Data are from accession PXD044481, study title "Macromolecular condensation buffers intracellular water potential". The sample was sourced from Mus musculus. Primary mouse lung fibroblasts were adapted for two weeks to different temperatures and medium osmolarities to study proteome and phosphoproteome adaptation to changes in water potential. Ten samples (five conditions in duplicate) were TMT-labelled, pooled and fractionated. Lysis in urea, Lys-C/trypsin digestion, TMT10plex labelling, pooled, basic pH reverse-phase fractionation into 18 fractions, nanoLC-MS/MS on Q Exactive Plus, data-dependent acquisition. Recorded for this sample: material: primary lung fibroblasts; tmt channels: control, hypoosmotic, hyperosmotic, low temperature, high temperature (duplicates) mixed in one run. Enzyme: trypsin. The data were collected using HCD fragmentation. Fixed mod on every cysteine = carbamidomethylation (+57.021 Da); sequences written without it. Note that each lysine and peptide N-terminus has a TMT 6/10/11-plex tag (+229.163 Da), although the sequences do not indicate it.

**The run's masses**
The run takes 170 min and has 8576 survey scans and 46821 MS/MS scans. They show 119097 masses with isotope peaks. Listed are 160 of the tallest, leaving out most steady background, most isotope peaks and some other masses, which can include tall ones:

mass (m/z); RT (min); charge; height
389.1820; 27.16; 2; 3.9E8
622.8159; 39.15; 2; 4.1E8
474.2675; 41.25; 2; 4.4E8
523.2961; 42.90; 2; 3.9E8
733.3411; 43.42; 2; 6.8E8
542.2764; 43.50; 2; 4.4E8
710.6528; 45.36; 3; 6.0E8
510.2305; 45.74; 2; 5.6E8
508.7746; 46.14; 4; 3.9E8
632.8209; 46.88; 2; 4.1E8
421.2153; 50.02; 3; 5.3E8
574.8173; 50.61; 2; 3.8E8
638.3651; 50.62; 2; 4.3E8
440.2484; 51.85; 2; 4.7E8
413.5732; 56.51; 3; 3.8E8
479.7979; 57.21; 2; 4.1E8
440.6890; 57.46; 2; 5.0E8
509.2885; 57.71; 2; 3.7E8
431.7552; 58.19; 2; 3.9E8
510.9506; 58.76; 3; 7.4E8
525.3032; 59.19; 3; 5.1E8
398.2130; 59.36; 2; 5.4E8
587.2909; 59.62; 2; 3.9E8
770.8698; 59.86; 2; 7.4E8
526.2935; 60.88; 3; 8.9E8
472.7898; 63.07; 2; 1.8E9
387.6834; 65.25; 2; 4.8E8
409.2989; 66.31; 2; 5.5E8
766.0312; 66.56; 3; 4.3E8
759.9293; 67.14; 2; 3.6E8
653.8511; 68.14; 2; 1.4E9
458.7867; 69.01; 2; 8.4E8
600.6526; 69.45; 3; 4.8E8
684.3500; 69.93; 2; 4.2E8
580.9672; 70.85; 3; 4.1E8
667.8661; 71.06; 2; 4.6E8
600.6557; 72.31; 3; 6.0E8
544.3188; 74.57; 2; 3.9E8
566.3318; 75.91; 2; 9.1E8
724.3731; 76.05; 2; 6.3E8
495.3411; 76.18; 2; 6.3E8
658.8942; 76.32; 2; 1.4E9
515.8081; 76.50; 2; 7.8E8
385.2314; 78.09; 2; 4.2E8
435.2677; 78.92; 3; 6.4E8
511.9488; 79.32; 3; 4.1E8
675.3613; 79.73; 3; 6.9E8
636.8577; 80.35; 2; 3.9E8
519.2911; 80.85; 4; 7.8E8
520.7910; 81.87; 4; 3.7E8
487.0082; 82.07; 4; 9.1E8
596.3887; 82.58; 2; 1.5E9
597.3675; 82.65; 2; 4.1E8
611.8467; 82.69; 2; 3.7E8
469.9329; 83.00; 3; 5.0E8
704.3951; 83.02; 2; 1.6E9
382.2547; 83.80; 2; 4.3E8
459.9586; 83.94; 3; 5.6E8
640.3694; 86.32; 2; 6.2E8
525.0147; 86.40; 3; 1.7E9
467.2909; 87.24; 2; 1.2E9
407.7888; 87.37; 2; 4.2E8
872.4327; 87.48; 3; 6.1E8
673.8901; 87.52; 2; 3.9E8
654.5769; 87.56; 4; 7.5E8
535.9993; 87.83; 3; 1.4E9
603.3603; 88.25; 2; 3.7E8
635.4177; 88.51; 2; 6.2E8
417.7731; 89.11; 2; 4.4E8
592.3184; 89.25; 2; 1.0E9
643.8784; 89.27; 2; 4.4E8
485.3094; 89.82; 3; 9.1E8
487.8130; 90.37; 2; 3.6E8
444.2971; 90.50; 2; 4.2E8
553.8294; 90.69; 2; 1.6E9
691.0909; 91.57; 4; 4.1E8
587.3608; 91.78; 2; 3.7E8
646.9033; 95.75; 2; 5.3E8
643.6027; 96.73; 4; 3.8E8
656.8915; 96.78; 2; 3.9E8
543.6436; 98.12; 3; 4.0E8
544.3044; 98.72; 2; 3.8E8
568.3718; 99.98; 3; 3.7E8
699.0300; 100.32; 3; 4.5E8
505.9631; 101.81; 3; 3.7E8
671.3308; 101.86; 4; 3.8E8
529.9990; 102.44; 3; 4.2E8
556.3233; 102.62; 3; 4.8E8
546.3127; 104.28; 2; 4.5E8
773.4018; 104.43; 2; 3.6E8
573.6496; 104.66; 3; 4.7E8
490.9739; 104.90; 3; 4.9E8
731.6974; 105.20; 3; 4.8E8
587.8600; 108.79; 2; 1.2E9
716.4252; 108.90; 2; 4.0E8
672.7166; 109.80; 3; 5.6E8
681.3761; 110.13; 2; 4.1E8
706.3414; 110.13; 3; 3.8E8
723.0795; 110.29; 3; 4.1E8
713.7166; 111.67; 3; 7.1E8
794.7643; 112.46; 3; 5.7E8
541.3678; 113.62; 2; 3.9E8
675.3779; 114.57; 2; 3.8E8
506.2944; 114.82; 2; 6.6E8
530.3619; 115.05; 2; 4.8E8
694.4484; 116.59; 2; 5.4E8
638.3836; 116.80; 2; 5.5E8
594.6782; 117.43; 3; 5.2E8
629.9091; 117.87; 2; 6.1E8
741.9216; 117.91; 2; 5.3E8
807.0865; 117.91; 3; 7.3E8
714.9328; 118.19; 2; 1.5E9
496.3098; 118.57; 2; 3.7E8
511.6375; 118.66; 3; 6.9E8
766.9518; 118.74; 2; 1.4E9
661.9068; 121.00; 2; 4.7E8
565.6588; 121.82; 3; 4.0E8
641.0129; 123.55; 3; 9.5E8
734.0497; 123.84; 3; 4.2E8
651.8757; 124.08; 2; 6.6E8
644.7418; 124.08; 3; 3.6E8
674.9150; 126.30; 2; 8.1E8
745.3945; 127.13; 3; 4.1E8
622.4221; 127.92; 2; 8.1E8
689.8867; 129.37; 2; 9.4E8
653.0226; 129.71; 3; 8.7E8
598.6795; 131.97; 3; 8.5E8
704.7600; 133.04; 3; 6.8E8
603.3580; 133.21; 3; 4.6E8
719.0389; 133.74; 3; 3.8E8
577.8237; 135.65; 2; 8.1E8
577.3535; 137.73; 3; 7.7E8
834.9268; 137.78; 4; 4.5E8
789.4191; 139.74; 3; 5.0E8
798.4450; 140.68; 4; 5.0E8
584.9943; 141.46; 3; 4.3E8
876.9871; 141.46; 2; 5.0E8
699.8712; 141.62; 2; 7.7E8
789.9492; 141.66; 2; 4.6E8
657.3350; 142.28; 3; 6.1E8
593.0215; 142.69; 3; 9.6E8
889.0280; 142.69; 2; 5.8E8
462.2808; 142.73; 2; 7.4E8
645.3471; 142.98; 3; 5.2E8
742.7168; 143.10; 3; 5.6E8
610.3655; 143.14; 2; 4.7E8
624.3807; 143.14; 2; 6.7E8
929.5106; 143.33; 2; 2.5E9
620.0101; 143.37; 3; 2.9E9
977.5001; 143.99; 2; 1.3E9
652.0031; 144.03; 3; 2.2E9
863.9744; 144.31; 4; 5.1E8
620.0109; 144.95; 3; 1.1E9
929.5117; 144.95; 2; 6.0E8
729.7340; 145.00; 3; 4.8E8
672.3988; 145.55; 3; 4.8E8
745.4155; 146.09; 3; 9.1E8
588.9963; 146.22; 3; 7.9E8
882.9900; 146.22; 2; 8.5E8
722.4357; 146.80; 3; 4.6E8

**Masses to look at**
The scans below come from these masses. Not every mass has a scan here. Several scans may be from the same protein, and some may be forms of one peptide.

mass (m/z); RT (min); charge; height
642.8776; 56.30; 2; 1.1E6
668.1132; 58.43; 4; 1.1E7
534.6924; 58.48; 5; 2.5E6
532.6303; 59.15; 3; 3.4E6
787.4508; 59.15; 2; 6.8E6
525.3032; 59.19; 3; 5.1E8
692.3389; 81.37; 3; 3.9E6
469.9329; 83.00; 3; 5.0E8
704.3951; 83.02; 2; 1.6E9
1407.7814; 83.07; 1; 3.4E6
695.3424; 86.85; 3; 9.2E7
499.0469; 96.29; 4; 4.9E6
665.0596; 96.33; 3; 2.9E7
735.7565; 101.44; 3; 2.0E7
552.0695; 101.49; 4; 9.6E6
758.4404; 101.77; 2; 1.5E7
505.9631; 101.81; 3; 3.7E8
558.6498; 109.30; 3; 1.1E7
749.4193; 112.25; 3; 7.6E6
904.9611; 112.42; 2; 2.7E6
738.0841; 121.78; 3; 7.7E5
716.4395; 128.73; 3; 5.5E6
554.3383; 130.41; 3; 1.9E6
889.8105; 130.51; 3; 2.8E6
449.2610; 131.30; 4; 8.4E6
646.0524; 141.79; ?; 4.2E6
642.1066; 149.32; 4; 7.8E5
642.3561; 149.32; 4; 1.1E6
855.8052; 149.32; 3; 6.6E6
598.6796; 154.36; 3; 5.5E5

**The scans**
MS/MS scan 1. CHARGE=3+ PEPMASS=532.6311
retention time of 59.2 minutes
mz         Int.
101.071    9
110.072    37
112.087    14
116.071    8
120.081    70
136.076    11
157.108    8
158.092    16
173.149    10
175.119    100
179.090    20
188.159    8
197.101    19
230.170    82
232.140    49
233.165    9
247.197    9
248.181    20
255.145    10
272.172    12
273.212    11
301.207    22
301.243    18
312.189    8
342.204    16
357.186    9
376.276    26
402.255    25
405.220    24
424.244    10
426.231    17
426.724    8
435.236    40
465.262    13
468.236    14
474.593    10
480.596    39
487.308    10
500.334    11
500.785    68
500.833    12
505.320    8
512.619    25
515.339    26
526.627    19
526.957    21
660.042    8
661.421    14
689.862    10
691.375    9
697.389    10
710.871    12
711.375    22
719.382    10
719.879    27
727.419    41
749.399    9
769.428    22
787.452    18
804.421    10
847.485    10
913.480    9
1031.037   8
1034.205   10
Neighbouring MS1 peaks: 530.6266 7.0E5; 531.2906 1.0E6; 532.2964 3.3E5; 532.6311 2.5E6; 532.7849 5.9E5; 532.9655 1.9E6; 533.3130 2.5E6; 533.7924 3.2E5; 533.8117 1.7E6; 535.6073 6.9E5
Candidates, best first:
1. ATLPDADKER and a sodium ion in place of a proton (+21.982 Da), position not fixed by the fragments (confidence 0.90)
Source protein: Alpha-actinin-1 (Actn1, Q7TPR4)
Peak identities: y1 175.119; y3 661.421; y5 847.485; y5 2+ 424.244; b1 301.207; b2 402.255; b3 515.339; b5 749.399; y1-H2O 157.108; y1-NH3 158.092; a1 273.212; prec-H2O 3+ 526.627; prec-NH3 3+ 526.957; TLP internal 312.189; imm(R-NH3) 112.087; whole tag 230.170

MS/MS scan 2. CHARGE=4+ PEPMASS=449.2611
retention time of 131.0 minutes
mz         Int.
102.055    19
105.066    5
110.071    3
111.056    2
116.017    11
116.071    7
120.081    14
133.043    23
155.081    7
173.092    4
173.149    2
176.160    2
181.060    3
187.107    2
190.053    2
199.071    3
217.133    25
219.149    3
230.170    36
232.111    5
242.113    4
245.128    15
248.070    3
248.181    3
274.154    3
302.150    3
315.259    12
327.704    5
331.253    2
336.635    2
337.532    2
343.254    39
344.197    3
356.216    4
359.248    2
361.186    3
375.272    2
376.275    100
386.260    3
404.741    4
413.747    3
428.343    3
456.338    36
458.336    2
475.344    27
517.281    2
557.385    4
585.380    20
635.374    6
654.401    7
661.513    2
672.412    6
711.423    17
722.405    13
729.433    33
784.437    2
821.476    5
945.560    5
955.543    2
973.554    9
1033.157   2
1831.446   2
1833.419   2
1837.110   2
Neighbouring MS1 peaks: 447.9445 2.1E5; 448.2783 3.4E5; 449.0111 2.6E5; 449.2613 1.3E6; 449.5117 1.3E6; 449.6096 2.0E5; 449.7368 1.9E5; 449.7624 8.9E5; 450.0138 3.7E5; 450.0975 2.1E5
Candidates, best first:
1. ILESGPFVSCVK (confidence 0.99)
Source protein: Serotransferrin (TF, Q29443, Bos taurus), a common contaminant
Peak identities: y1 376.275; y2 475.344; y3 635.374; y4 722.405; y5 821.476; b1 343.254; b2 456.338; b3 585.380; b4 672.412; b5 729.433; b7 973.554; y1-NH3 359.248; b4-H2O 654.401; b5-H2O 711.423; b7-H2O 955.543; a1 315.259; a2 428.343; a3 557.385; a7 945.560; GP internal 155.081; VS internal 187.107; PF-CO internal 217.133; SGP internal 242.113; PF internal 245.128; SC internal 248.070; GPF internal 302.150; PFV internal 344.197; imm(E) 102.055; imm(F) 120.081; imm(C(cam)) 133.043; whole tag 230.170

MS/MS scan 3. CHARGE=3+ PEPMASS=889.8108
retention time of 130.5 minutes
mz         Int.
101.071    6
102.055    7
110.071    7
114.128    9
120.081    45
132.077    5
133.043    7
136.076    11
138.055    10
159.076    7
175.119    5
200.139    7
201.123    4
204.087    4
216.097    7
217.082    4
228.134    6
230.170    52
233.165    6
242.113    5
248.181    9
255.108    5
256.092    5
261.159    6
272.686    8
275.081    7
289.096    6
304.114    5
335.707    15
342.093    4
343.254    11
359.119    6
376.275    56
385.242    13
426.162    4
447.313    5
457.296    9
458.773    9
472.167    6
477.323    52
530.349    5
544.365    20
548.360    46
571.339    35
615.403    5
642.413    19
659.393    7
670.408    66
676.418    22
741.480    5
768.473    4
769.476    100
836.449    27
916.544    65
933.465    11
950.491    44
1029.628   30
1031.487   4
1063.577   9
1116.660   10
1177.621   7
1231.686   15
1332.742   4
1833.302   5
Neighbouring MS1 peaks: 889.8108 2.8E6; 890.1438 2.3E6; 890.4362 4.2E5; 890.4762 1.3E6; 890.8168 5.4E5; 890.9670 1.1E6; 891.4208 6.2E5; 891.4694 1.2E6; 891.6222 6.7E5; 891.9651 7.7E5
Candidates, best first:
1. LNNVVFLSDTGTNINCQATK (confidence 0.99)
Source protein: Oncostatin-M-specific receptor subunit beta (Osmr, O70458)
Peak identities: y1 376.275; y2 477.323; y3 548.360; y4 676.418; y5 836.449; y6 950.491; y7 1063.577; y8 1177.621; b1 343.254; b2 457.296; b3 571.339; b4 670.408; b5 769.476; b6 916.544; b7 1029.628; b8 1116.660; b9 1231.686; b10 1332.742; y3-H2O 530.349; y4-NH3 659.393; y6-NH3 933.465; a4 642.413; a5 741.480; TG internal 159.076; NI-CO internal 200.139; LS internal 201.123; TN internal 216.097; DT internal 217.082; NI internal 228.134; FL-CO internal 233.165; FL internal 261.159; NC internal 275.081; CQ internal 289.096; SDT internal 304.114; imm(Q) 101.071; imm(F) 120.081; imm(C(cam)) 133.043; whole tag 230.170

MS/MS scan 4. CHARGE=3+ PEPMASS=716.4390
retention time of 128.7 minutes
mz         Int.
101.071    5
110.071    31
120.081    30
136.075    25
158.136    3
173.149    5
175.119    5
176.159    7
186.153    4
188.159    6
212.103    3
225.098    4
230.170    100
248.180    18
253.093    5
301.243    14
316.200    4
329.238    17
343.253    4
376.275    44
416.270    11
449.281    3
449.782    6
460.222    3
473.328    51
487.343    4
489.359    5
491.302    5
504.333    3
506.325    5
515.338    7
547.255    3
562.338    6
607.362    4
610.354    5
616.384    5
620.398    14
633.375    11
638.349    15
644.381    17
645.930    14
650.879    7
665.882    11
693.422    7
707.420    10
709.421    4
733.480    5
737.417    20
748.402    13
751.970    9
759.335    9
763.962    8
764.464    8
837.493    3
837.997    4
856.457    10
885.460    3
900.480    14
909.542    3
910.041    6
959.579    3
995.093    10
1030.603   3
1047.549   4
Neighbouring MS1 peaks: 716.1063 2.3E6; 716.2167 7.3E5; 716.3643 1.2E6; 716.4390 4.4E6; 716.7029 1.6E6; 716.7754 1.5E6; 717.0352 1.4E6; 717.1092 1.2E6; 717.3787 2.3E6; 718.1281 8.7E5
Candidates, best first:
1. VSVEPDKSLIFPK selected as M+1 (confidence 0.99)
Source protein: Oncostatin-M-specific receptor subunit beta (Osmr, O70458)
Peak identities: y1 376.275; y2 473.328; y3 620.398; y4 733.480; y7 2+ 645.930; y9 2+ 751.970; y12 2+ 909.542; b1 329.238; b2 416.270; b3 515.338; b4 644.381; b6 856.457; b7 2+ 607.362; b8 2+ 650.879; b9 2+ 707.420; b10 2+ 763.962; b11 2+ 837.493; a1 301.243; a3 487.343; a4 616.384; imm(F) 120.081; whole tag 230.170; b10 2+ iso1 764.464; b11 2+ iso1 837.997; y12 2+ iso1 910.041

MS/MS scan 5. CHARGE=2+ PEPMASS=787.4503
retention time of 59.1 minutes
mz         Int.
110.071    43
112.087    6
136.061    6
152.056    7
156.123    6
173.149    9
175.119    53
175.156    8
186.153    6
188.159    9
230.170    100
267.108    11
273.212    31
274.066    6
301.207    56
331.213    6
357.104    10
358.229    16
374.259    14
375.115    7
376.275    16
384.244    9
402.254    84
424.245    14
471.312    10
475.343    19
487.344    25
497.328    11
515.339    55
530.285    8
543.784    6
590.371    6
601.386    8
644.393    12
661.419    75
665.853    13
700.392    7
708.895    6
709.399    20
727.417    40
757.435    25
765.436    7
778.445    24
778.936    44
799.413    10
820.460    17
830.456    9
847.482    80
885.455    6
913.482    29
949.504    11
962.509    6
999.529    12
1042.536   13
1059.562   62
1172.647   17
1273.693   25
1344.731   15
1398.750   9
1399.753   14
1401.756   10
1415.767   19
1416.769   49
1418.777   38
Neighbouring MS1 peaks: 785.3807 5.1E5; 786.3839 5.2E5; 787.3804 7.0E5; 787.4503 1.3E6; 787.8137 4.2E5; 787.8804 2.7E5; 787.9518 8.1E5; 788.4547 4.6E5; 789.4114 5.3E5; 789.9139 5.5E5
Relative to scan 1, this peptide measures about 21.99 Da lighter. Recurring here: that scan's b1, b2, b3, y1, y3, y5 and y5 2+. Moved by the same mass: that scan's b5 to 727.417.
Candidates, best first:
1. ATLPDADKER (confidence 0.99)
Source protein: Alpha-actinin-1 (Actn1, Q7TPR4)
Peak identities: y1 175.119; y3 661.419; y5 847.482; y5 2+ 424.245; y6 962.509; y7 1059.562; y7 2+ 530.285; y8 1172.647; y9 1273.693; b1 301.207; b2 402.254; b3 515.339; b5 727.417; b7 913.482; b9 2+ 700.392; y3-NH3 644.393; y5-NH3 830.456; y7-NH3 1042.536; b2-H2O 384.244; b3-H2O 497.328; a1 273.212; a2 374.259; a3 487.344; prec-H2O 2+ 778.445; prec-NH3 2+ 778.936; PDADKE internal 885.455; imm(R-NH3) 112.087; whole tag 230.170

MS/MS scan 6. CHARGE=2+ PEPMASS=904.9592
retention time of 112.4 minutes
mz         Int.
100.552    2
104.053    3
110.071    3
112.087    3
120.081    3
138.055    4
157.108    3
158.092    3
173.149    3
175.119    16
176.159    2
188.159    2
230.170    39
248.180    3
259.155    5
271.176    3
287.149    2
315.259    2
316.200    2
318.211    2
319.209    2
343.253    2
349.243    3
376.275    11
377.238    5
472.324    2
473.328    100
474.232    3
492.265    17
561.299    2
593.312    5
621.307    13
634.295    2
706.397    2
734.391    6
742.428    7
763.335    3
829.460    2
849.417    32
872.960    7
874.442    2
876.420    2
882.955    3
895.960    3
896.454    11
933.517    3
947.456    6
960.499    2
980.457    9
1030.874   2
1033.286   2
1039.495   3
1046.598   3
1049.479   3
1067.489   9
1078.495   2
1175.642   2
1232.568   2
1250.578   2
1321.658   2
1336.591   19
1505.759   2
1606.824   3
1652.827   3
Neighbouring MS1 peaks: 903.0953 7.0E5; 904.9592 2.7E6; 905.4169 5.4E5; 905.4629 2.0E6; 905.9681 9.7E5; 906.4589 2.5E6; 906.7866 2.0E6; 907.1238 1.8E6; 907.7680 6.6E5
Candidates, best first:
1. FDELDMSPGDPK (confidence 0.99)
Source protein: TBC1 domain family member 10A (Tbc1d10a, P58802)
Peak identities: y1 376.275; y2 473.328; y5 742.428; y6 829.460; y7 960.499; b1 377.238; b2 492.265; b3 621.307; b4 734.391; b5 849.417; b6 980.457; b7 1067.489; b10 1336.591; b7-H2O 1049.479; a1 349.243; a3 593.312; a4 706.397; a7 1039.495; prec-H2O 2+ 895.960; imm(M) 104.053; imm(F) 120.081; whole tag 230.170

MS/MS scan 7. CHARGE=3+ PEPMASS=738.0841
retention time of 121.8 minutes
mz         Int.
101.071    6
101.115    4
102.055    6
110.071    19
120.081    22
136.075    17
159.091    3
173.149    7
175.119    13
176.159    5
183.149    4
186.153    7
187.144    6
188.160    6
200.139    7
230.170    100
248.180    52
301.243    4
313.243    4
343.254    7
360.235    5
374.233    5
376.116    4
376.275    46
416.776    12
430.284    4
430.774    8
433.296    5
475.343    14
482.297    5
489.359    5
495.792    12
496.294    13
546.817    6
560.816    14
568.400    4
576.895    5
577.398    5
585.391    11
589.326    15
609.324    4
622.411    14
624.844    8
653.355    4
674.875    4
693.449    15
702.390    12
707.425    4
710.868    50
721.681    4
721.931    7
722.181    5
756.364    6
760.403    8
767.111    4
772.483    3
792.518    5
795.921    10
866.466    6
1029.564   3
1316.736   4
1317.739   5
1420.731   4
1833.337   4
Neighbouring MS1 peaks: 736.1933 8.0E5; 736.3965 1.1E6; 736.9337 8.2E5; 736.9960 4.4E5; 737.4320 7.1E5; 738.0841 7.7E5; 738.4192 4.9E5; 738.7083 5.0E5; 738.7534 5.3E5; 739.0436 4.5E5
Candidates, best first:
1. KCLMEGAGDVAFVK (confidence 0.99)
Source protein: Serotransferrin (TF, Q29443, Bos taurus), a common contaminant
Peak identities: y1 376.275; y2 475.343; y3 622.411; y4 693.449; y5 792.518; y9 2+ 546.817; b2 2+ 374.233; b3 2+ 430.774; b4 2+ 496.294; b5 2+ 560.816; b6 2+ 589.326; b7 2+ 624.844; b8 2+ 653.355; b9 1420.731; b9 2+ 710.868; b10 2+ 760.403; b11 2+ 795.921; imm(E) 102.055; imm(F) 120.081; whole tag 230.170

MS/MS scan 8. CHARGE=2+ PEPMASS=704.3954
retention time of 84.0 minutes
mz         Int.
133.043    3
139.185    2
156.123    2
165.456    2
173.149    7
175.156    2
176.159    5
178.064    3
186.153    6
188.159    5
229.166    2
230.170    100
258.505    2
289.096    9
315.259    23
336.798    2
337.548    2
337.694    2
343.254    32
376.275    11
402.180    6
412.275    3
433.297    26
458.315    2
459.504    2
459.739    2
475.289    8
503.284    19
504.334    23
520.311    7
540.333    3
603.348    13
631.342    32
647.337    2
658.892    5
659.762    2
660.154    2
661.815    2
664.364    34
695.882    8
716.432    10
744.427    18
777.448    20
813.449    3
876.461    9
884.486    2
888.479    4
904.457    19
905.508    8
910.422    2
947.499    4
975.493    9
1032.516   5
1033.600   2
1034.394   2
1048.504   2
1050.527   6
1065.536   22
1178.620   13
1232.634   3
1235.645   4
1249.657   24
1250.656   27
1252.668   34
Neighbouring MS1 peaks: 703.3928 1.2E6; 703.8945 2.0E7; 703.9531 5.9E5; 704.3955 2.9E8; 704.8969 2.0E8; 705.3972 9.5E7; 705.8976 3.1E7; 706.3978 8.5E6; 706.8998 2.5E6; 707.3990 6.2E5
Candidates, best first:
1. LCQLCAGK (confidence 0.99)
Source protein: Serotransferrin (TF, Q29443, Bos taurus), a common contaminant
Peak identities: y1 376.275; y2 433.297; y3 504.334; y4 664.364; y5 777.448; y6 905.508; y7 1065.536; b1 343.254; b2 503.284; b3 631.342; b4 744.427; b5 904.457; b6 975.493; b7 1032.516; y4-NH3 647.337; y6-NH3 888.479; y7-NH3 1048.504; a1 315.259; a2 475.289; a3 603.348; a4 716.432; a5 876.461; a6 947.499; prec-NH3 2+ 695.882; CQ internal 289.096; CQL internal 402.180; imm(C(cam)) 133.043; whole tag 230.170

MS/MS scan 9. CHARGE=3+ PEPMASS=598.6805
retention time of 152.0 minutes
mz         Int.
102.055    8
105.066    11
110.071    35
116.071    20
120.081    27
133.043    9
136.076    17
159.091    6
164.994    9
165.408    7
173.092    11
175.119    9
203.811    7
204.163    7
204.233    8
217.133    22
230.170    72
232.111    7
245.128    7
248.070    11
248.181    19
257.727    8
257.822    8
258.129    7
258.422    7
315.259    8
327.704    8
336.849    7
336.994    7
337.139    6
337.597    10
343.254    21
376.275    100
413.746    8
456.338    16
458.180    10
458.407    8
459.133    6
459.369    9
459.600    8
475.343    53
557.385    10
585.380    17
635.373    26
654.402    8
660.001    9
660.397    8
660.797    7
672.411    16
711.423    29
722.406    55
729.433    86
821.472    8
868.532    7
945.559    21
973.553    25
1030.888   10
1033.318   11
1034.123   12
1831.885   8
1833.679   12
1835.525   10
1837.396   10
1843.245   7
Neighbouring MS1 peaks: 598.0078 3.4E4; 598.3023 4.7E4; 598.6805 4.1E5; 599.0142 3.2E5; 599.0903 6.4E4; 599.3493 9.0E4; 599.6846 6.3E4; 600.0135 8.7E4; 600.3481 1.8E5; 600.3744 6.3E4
The same neutral mass as scan 2, at another charge, but 21 min later. Recurring here: scan 2's b4, b5, b7, y1, y2, y3, y4 and y5.
Candidates, best first:
1. ILESGPFVSCVK (confidence 0.99)
Source protein: Serotransferrin (TF, Q29443, Bos taurus), a common contaminant
Peak identities: y1 376.275; y2 475.343; y3 635.373; y4 722.406; y5 821.472; b1 343.254; b2 456.338; b3 585.380; b4 672.411; b5 729.433; b7 973.553; b4-H2O 654.402; b5-H2O 711.423; a1 315.259; a3 557.385; a7 945.559; PF-CO internal 217.133; PF internal 245.128; SC internal 248.070; imm(E) 102.055; imm(F) 120.081; imm(C(cam)) 133.043; whole tag 230.170

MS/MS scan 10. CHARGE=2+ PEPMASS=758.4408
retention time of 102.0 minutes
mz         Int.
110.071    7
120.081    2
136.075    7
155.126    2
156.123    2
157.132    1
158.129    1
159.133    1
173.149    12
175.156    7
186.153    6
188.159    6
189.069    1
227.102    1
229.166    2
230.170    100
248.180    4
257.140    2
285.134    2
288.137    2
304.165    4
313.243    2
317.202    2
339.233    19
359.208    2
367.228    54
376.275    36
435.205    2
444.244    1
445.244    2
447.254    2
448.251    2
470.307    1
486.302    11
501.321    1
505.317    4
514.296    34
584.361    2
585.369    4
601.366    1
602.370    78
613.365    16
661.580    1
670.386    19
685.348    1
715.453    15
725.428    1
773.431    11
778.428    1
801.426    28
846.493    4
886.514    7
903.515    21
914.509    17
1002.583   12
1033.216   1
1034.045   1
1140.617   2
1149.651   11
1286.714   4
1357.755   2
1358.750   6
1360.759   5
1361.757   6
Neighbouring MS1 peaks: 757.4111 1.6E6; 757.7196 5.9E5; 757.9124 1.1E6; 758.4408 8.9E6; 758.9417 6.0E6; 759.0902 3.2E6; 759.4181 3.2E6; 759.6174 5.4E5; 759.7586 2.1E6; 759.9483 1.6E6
Candidates, best first:
1. HFVGMLPEK (confidence 0.99)
Source protein: Destrin (Dstn, Q9R0P5)
Peak identities: y1 376.275; y2 505.317; y3 602.370; y4 715.453; y5 846.493; y6 903.515; y7 1002.583; y8 1149.651; b1 367.228; b2 514.296; b3 613.365; b4 670.386; b5 801.426; b6 914.509; y3-H2O 584.361; a1 339.233; a2 486.302; a3 585.369; a5 773.431; a6 886.514; GM internal 189.069; PE internal 227.102; VGM internal 288.137; FVG internal 304.165; FVGM internal 435.205; imm(H) 110.071; imm(F) 120.081; whole tag 230.170

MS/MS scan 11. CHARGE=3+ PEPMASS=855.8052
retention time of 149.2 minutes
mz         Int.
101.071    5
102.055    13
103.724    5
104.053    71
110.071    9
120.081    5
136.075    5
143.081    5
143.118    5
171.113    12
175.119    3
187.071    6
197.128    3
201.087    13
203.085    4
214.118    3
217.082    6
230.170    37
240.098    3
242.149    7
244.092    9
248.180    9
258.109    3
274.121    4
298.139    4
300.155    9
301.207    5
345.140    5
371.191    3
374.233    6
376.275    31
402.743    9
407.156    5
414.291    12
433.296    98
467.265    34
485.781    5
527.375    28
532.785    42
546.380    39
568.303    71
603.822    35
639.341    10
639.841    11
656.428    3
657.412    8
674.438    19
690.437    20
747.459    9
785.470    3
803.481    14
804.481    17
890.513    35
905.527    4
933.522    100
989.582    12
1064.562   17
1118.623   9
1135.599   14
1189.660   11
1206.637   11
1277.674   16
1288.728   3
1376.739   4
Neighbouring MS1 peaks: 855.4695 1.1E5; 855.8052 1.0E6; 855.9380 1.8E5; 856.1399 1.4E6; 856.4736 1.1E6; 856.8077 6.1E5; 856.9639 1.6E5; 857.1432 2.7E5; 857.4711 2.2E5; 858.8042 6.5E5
Candidates, best first:
1. ALIYGGEMAAAVAEVSEQLGK (confidence 0.99)
Source protein: Long-chain fatty acid transport protein 1 (Slc27a1, Q60714)
Peak identities: y1 376.275; y2 433.296; y3 546.380; y4 674.438; y5 803.481; y6 890.513; y7 989.582; y8 1118.623; y9 1189.660; y10 1288.728; b1 301.207; b2 414.291; b3 527.375; b4 690.437; b5 747.459; b6 804.481; b7 933.522; b8 1064.562; b9 1135.599; b10 1206.637; b11 1277.674; b12 1376.739; y4-H2O 656.428; y4-NH3 657.412; y5-H2O 785.470; a7 905.527; AA internal 143.081; AV-CO internal 143.118; AV internal 171.113; GE internal 187.071; AE internal 201.087; MA internal 203.085; AAA internal 214.118; SE internal 217.082; EQ-H2O internal 240.098; QL internal 242.149; GGE internal 244.092; EQ internal 258.109; MAA internal 274.121; VAE internal 300.155; SEQ internal 345.140; EQL internal 371.191; YGGE internal 407.156; imm(Q) 101.071; imm(E) 102.055; imm(M) 104.053; imm(Y) 136.075; whole tag 230.170

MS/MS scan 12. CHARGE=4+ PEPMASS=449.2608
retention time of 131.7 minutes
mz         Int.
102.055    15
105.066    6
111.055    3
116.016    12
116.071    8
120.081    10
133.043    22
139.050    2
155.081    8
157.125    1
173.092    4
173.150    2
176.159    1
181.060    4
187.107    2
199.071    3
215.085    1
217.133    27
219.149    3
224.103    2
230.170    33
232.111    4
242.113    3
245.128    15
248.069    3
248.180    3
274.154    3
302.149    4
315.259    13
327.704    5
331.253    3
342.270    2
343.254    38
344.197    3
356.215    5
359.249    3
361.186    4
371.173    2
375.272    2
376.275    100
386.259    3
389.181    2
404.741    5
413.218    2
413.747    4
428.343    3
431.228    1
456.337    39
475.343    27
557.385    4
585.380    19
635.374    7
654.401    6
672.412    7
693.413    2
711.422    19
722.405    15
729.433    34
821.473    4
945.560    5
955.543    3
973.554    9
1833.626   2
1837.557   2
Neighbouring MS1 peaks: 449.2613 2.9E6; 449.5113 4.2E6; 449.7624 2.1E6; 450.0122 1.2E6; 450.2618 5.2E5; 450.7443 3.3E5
The same precursor as scan 2. The peaks in common include scan 2's b4, b5, b7, y1, y2, y3, y4 and y5.
Candidates, best first:
1. ILESGPFVSCVK (confidence 0.99)
Source protein: Serotransferrin (TF, Q29443, Bos taurus), a common contaminant
Peak identities: y1 376.275; y2 475.343; y3 635.374; y4 722.405; y5 821.473; b1 343.254; b2 456.337; b3 585.380; b4 672.412; b5 729.433; b7 973.554; y1-NH3 359.249; b4-H2O 654.401; b5-H2O 711.422; b7-H2O 955.543; a1 315.259; a2 428.343; a3 557.385; a7 945.560; GP internal 155.081; VS internal 187.107; PF-CO internal 217.133; SGP-H2O internal 224.103; SGP internal 242.113; PF internal 245.128; SC internal 248.069; GPF internal 302.149; PFV internal 344.197; SGPF internal 389.181; PFVS internal 431.228; imm(E) 102.055; imm(F) 120.081; imm(C(cam)) 133.043; whole tag 230.170

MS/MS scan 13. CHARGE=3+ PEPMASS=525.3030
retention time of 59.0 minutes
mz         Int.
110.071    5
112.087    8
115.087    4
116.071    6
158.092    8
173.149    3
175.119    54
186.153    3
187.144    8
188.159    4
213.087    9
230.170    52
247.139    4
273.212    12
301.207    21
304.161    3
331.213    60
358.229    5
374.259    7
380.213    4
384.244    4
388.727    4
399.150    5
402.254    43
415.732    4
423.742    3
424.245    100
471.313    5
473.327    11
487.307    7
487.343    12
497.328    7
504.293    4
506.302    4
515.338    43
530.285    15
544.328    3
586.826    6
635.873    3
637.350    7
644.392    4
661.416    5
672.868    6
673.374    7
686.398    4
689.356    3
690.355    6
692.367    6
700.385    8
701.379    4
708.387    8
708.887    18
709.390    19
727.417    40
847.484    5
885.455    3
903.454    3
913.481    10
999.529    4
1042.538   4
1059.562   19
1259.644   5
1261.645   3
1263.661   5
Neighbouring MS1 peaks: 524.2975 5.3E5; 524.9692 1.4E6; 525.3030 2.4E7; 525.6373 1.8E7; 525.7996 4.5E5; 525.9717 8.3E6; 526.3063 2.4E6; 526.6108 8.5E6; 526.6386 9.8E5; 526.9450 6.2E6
Same neutral mass as scan 5, at another charge and at about the same time. The peaks in common include scan 5's b5, b7, y1, y3, y5, y5 2+, y7 and y7 2+.
Candidates, best first:
1. ATLPDADKER (confidence 0.99)
Source protein: Alpha-actinin-1 (Actn1, Q7TPR4)
Peak identities: y1 175.119; y2 304.161; y3 661.416; y3 2+ 331.213; y4 2+ 388.727; y5 847.484; y5 2+ 424.245; y7 1059.562; y7 2+ 530.285; y8 2+ 586.826; y9 2+ 637.350; b1 301.207; b2 402.254; b3 515.338; b5 727.417; b7 913.481; b8 2+ 635.873; y1-NH3 158.092; y3-NH3 644.392; y4-NH3 2+ 380.213; y5-NH3 2+ 415.732; y7-NH3 1042.538; b2-H2O 384.244; b3-H2O 497.328; a1 273.212; a2 374.259; a3 487.343; PD internal 213.087; PDAD internal 399.150; KE internal 487.307; ADK internal 544.328; ADKE internal 673.374; PDADKE internal 885.455; imm(R-NH3) 112.087; whole tag 230.170

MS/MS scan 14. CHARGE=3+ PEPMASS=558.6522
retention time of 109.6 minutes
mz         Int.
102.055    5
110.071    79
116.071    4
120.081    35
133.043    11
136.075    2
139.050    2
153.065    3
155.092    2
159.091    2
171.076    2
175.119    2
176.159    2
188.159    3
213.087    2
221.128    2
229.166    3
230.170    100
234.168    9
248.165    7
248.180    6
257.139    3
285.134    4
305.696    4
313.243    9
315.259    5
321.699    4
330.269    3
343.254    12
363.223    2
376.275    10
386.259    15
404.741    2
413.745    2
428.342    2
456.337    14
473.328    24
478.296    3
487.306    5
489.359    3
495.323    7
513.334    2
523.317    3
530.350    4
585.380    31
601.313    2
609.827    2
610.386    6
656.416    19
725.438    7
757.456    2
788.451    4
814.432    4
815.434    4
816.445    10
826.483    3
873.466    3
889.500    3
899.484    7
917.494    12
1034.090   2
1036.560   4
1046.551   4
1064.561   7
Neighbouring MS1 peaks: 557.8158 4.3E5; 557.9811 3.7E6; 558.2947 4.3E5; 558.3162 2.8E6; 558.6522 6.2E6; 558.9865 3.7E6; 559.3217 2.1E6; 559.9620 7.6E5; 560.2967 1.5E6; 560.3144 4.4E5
Candidates, best first:
1. LLEACTFHKP (confidence 0.99)
Source protein: Serotransferrin (TF, Q29443, Bos taurus), a common contaminant
Peak identities: y1 116.071; y2 473.328; y3 610.386; y3 2+ 305.696; y4 757.456; b1 343.254; b2 456.337; b3 585.380; b4 656.416; b5 816.445; b6 917.494; b7 1064.561; b8 2+ 601.313; b6-H2O 899.484; b7-H2O 1046.551; a1 315.259; a2 428.342; a5 788.451; a6 889.500; FH-CO internal 257.139; FH internal 285.134; HK internal 495.323; imm(E) 102.055; imm(H) 110.071; imm(F) 120.081; imm(C(cam)) 133.043; whole tag 230.170

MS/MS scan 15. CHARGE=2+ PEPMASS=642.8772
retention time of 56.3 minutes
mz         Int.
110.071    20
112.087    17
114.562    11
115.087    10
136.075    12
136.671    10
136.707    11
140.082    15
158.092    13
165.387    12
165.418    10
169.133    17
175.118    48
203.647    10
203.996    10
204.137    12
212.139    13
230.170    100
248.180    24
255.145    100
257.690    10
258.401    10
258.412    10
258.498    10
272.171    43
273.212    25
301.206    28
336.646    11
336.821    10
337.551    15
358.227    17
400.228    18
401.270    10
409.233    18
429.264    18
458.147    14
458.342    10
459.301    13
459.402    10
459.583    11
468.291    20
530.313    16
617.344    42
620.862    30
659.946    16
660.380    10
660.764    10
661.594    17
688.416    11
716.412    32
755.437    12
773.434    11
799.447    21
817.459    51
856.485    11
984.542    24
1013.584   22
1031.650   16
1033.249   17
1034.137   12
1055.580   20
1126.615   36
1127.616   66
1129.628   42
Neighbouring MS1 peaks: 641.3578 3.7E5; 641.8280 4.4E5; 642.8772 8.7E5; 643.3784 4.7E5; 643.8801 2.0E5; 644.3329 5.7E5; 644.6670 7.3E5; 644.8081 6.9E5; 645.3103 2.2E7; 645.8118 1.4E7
Candidates, best first:
1. AGATSVTPVPR (confidence 0.99)
Source protein: Mitogen-activated protein kinase kinase kinase 6 (Map3k6, Q9WTR2)
Peak identities: y1 175.118; y2 272.171; y4 468.291; y7 755.437; y8 856.485; y10 984.542; b1 301.206; b2 358.227; b3 429.264; b4 530.313; b5 617.344; b6 716.412; b7 817.459; b9 1013.584; y1-NH3 158.092; y2-NH3 255.145; b7-H2O 799.447; a1 273.212; a3 401.270; a6 688.416; imm(R-NH3) 112.087; whole tag 230.170

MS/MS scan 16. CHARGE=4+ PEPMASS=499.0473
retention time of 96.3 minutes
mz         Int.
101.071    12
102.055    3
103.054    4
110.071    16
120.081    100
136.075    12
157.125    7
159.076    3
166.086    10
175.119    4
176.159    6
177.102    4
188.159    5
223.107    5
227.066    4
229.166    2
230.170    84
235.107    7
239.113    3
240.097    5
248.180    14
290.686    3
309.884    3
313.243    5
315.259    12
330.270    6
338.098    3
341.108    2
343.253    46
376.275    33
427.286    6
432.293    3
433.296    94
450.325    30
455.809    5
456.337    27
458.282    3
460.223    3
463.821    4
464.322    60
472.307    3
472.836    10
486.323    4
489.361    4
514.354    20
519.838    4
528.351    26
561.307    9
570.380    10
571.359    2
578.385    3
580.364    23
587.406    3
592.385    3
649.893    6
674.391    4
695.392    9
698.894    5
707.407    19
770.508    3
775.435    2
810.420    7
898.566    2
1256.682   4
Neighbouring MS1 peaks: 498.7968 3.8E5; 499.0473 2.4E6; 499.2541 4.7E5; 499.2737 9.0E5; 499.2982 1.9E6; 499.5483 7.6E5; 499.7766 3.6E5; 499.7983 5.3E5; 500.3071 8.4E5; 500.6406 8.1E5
Candidates, best first:
1. ILNKQQDDFGK (confidence 0.99)
Source protein: Serotransferrin (TF, Q29443, Bos taurus), a common contaminant
Peak identities: y1 376.275; y2 433.296; y3 580.364; y3 2+ 290.686; y4 695.392; y5 810.420; b1 343.253; b2 456.337; b3 570.380; b4 2+ 464.322; b5 2+ 528.351; b6 2+ 592.385; b7 2+ 649.893; b8 2+ 707.407; b4-NH3 2+ 455.809; b5-NH3 2+ 519.838; b8-NH3 2+ 698.894; a1 315.259; NK internal 472.307; KQ internal 486.323; imm(Q) 101.071; imm(F) 120.081; whole tag 230.170

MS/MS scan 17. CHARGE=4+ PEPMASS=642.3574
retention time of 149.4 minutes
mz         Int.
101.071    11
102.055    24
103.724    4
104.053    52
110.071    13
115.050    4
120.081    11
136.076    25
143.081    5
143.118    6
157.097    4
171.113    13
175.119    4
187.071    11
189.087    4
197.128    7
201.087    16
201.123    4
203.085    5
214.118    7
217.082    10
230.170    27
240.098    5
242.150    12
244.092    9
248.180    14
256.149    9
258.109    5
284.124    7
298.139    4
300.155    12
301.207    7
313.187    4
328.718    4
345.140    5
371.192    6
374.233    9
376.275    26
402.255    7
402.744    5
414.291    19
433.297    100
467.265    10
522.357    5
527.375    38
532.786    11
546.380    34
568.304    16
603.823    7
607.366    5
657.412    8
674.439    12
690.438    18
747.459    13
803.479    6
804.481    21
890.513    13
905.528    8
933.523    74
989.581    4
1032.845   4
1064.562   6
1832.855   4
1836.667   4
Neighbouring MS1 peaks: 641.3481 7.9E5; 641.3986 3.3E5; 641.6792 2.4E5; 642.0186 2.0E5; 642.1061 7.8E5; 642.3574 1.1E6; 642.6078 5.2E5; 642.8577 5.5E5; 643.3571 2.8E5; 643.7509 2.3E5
Candidates, best first:
1. ALIYGGEMAAAVAEVSEQLGK selected as M+1 (confidence 0.99)
Source protein: Long-chain fatty acid transport protein 1 (Slc27a1, Q60714)
Peak identities: y1 376.275; y2 433.297; y3 546.380; y4 674.439; y5 803.479; y6 890.513; y7 989.581; b1 301.207; b2 414.291; b3 527.375; b4 690.438; b5 747.459; b6 804.481; b7 933.523; b8 1064.562; y4-NH3 657.412; a7 905.528; GG internal 115.050; AA internal 143.081; AV-CO internal 143.118; AV internal 171.113; GE internal 187.071; SE-CO internal 189.087; AE internal 201.087; MA internal 203.085; AAA internal 214.118; SE internal 217.082; EQ-H2O internal 240.098; QL internal 242.150; GGE internal 244.092; EQ internal 258.109; VAE internal 300.155; AAAV internal 313.187; SEQ internal 345.140; EQL internal 371.192; imm(Q) 101.071; imm(E) 102.055; imm(M) 104.053; imm(Y) 136.076; whole tag 230.170

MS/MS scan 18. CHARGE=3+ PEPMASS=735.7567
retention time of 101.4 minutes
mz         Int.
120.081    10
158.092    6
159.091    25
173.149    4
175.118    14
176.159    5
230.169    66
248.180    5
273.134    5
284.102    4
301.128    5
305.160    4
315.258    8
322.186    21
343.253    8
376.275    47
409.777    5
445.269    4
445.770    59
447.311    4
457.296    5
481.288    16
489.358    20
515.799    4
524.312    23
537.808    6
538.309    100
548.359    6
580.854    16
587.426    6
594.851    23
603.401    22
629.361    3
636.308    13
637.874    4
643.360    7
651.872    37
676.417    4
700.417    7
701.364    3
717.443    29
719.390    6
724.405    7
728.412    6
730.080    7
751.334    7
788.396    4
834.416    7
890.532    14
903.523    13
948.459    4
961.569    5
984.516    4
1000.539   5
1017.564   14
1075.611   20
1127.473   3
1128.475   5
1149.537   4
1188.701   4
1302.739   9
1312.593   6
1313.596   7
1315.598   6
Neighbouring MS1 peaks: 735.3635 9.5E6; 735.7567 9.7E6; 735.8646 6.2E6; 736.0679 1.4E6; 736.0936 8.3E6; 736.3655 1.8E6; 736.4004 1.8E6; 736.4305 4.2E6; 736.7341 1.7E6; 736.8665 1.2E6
Candidates, best first:
1. KTSDANINWNNLK (confidence 0.99)
Source protein: Serotransferrin (TF, Q29443, Bos taurus), a common contaminant
Peak identities: y1 376.275; y2 489.358; y3 603.401; y4 717.443; y5 903.523; y6 1017.564; b1 587.426; b4 890.532; b4 2+ 445.770; b5 961.569; b5 2+ 481.288; b6 1075.611; b6 2+ 538.309; b7 1188.701; b7 2+ 594.851; b8 1302.739; b8 2+ 651.872; y4-NH3 700.417; y6-NH3 1000.539; b8-NH3 2+ 643.360; prec-NH3 3+ 730.080; NW-CO internal 273.134; NW internal 301.128; imm(W) 159.091; whole tag 230.169

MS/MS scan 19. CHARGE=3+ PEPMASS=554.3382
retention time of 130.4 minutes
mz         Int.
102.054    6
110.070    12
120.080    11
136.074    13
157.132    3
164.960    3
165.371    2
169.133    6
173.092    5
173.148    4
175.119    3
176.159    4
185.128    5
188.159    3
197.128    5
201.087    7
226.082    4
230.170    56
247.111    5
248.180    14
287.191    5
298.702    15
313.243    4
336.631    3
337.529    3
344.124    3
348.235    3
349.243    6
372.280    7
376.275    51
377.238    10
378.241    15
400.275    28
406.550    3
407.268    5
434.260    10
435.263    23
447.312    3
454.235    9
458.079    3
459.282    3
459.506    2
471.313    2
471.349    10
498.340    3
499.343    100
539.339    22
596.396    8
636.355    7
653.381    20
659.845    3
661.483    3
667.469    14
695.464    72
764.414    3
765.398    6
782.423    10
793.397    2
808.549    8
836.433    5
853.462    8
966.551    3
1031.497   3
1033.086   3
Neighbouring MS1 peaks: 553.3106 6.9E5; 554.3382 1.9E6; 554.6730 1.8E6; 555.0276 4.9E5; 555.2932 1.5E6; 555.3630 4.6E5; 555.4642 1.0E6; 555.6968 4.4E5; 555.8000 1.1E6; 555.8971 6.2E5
Candidates, best first:
1. GLVPVLAENYK (confidence 0.99)
Source protein: Serotransferrin (TF, Q29443, Bos taurus), a common contaminant
Peak identities: y1 376.275; y2 539.339; y3 653.381; y4 782.423; y5 853.462; y6 966.551; b1 287.191; b2 400.275; b3 499.343; b4 596.396; b5 695.464; b6 808.549; y3-NH3 636.355; y4-H2O 764.414; y4-NH3 765.398; y5-NH3 836.433; a2 372.280; a3 471.349; a5 667.469; LA-CO internal 157.132; VP-CO internal 169.133; AE-CO internal 173.092; LA internal 185.128; VP internal 197.128; AE internal 201.087; imm(E) 102.054; imm(Y) 136.074; whole tag 230.170

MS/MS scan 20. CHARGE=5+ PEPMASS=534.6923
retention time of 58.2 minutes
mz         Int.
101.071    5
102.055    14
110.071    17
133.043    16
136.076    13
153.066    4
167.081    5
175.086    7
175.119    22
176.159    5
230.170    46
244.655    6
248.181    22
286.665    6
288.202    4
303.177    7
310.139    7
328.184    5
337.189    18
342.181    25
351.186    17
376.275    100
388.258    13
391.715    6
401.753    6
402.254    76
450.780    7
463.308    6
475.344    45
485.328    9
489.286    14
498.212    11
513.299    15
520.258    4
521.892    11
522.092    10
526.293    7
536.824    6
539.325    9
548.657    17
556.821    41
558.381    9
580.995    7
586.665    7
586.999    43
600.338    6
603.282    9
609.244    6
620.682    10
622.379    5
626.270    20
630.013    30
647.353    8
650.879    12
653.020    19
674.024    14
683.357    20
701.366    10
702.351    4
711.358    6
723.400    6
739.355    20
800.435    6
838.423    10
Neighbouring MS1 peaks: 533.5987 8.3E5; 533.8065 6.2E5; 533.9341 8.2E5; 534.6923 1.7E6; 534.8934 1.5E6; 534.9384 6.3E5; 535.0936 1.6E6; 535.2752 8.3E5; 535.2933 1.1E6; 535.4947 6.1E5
Candidates, best first:
1. ESKPPDSSKDECM(+15.99)VK (confidence 0.99)
Source protein: Serotransferrin (TF, Q29443, Bos taurus), a common contaminant
Peak identities: y1 376.275; y2 475.344; y3 622.379; b3 2+ 402.254; b4 2+ 450.780; b6 2+ 556.821; b7 2+ 600.338; b9 3+ 548.657; b10 3+ 586.999; b11 3+ 630.013; b12 3+ 683.357; y3-CH4SO 558.381; y3-NH3 2+ 303.177; prec-CH4SO 5+ 521.892; PPD internal 310.139; DSSK internal 647.353; imm(E) 102.055; imm(C(cam)) 133.043; whole tag 230.170; prec-CH4SO 5+ iso1 522.092

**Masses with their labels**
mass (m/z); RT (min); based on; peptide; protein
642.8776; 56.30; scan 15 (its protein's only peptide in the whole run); AGATSVTPVPR; Map3k6 (rests on one peptide)
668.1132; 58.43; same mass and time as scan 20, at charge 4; ESKPPDSSKDECM(+15.99)VK; TF of Bos taurus, a contaminant
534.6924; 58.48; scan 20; ESKPPDSSKDECM(+15.99)VK; TF of Bos taurus, a contaminant
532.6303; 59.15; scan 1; ATLPDADKER and a sodium ion in place of a proton (+21.982 Da), position not fixed by the fragments; Actn1
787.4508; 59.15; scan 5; ATLPDADKER; Actn1
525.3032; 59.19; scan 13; ATLPDADKER; Actn1
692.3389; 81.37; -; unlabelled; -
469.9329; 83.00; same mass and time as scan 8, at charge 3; LCQLCAGK; TF of Bos taurus, a contaminant
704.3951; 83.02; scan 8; LCQLCAGK; TF of Bos taurus, a contaminant
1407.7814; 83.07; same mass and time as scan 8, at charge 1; LCQLCAGK; TF of Bos taurus, a contaminant
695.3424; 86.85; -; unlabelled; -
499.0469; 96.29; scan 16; ILNKQQDDFGK; TF of Bos taurus, a contaminant
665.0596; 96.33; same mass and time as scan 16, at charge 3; ILNKQQDDFGK; TF of Bos taurus, a contaminant
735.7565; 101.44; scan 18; KTSDANINWNNLK; TF of Bos taurus, a contaminant
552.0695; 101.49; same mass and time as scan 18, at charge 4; KTSDANINWNNLK; TF of Bos taurus, a contaminant
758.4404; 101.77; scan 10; HFVGMLPEK; Dstn
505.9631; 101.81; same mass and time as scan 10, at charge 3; HFVGMLPEK; Dstn
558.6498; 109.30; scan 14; LLEACTFHKP; TF of Bos taurus, a contaminant
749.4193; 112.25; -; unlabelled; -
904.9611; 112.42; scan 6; FDELDMSPGDPK; Tbc1d10a
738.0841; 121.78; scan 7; KCLMEGAGDVAFVK; TF of Bos taurus, a contaminant
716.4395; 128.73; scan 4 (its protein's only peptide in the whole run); VSVEPDKSLIFPK selected as M+1; Osmr (rests on one peptide)
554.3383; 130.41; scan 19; GLVPVLAENYK; TF of Bos taurus, a contaminant
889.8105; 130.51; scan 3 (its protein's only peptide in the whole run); LNNVVFLSDTGTNINCQATK; Osmr (rests on one peptide)
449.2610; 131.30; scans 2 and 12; ILESGPFVSCVK; TF of Bos taurus, a contaminant
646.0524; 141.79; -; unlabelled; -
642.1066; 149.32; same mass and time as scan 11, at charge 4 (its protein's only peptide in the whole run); ALIYGGEMAAAVAEVSEQLGK; Slc27a1 (rests on one peptide)
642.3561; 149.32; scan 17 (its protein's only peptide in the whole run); ALIYGGEMAAAVAEVSEQLGK selected as M+1; Slc27a1 (rests on one peptide)
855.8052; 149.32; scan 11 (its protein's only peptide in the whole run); ALIYGGEMAAAVAEVSEQLGK; Slc27a1 (rests on one peptide)
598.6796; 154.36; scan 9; ILESGPFVSCVK; TF of Bos taurus, a contaminant

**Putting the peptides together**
- Scans 2, 7, 8, 9, 12, 14, 16, 18, 19 and 20: 8 peptides of Serotransferrin (TF, Q29443, Bos taurus), a common contaminant. These scans cover residues 48-59, 188-195, 216-229, 351-365, 425-435, 456-468, 626-636 and 695-704 of its 704 residues.
- Scans 3 and 4: 2 peptides of Oncostatin-M-specific receptor subunit beta (Osmr, O70458). These scans cover residues 141-153 and 199-218 of its 971 residues.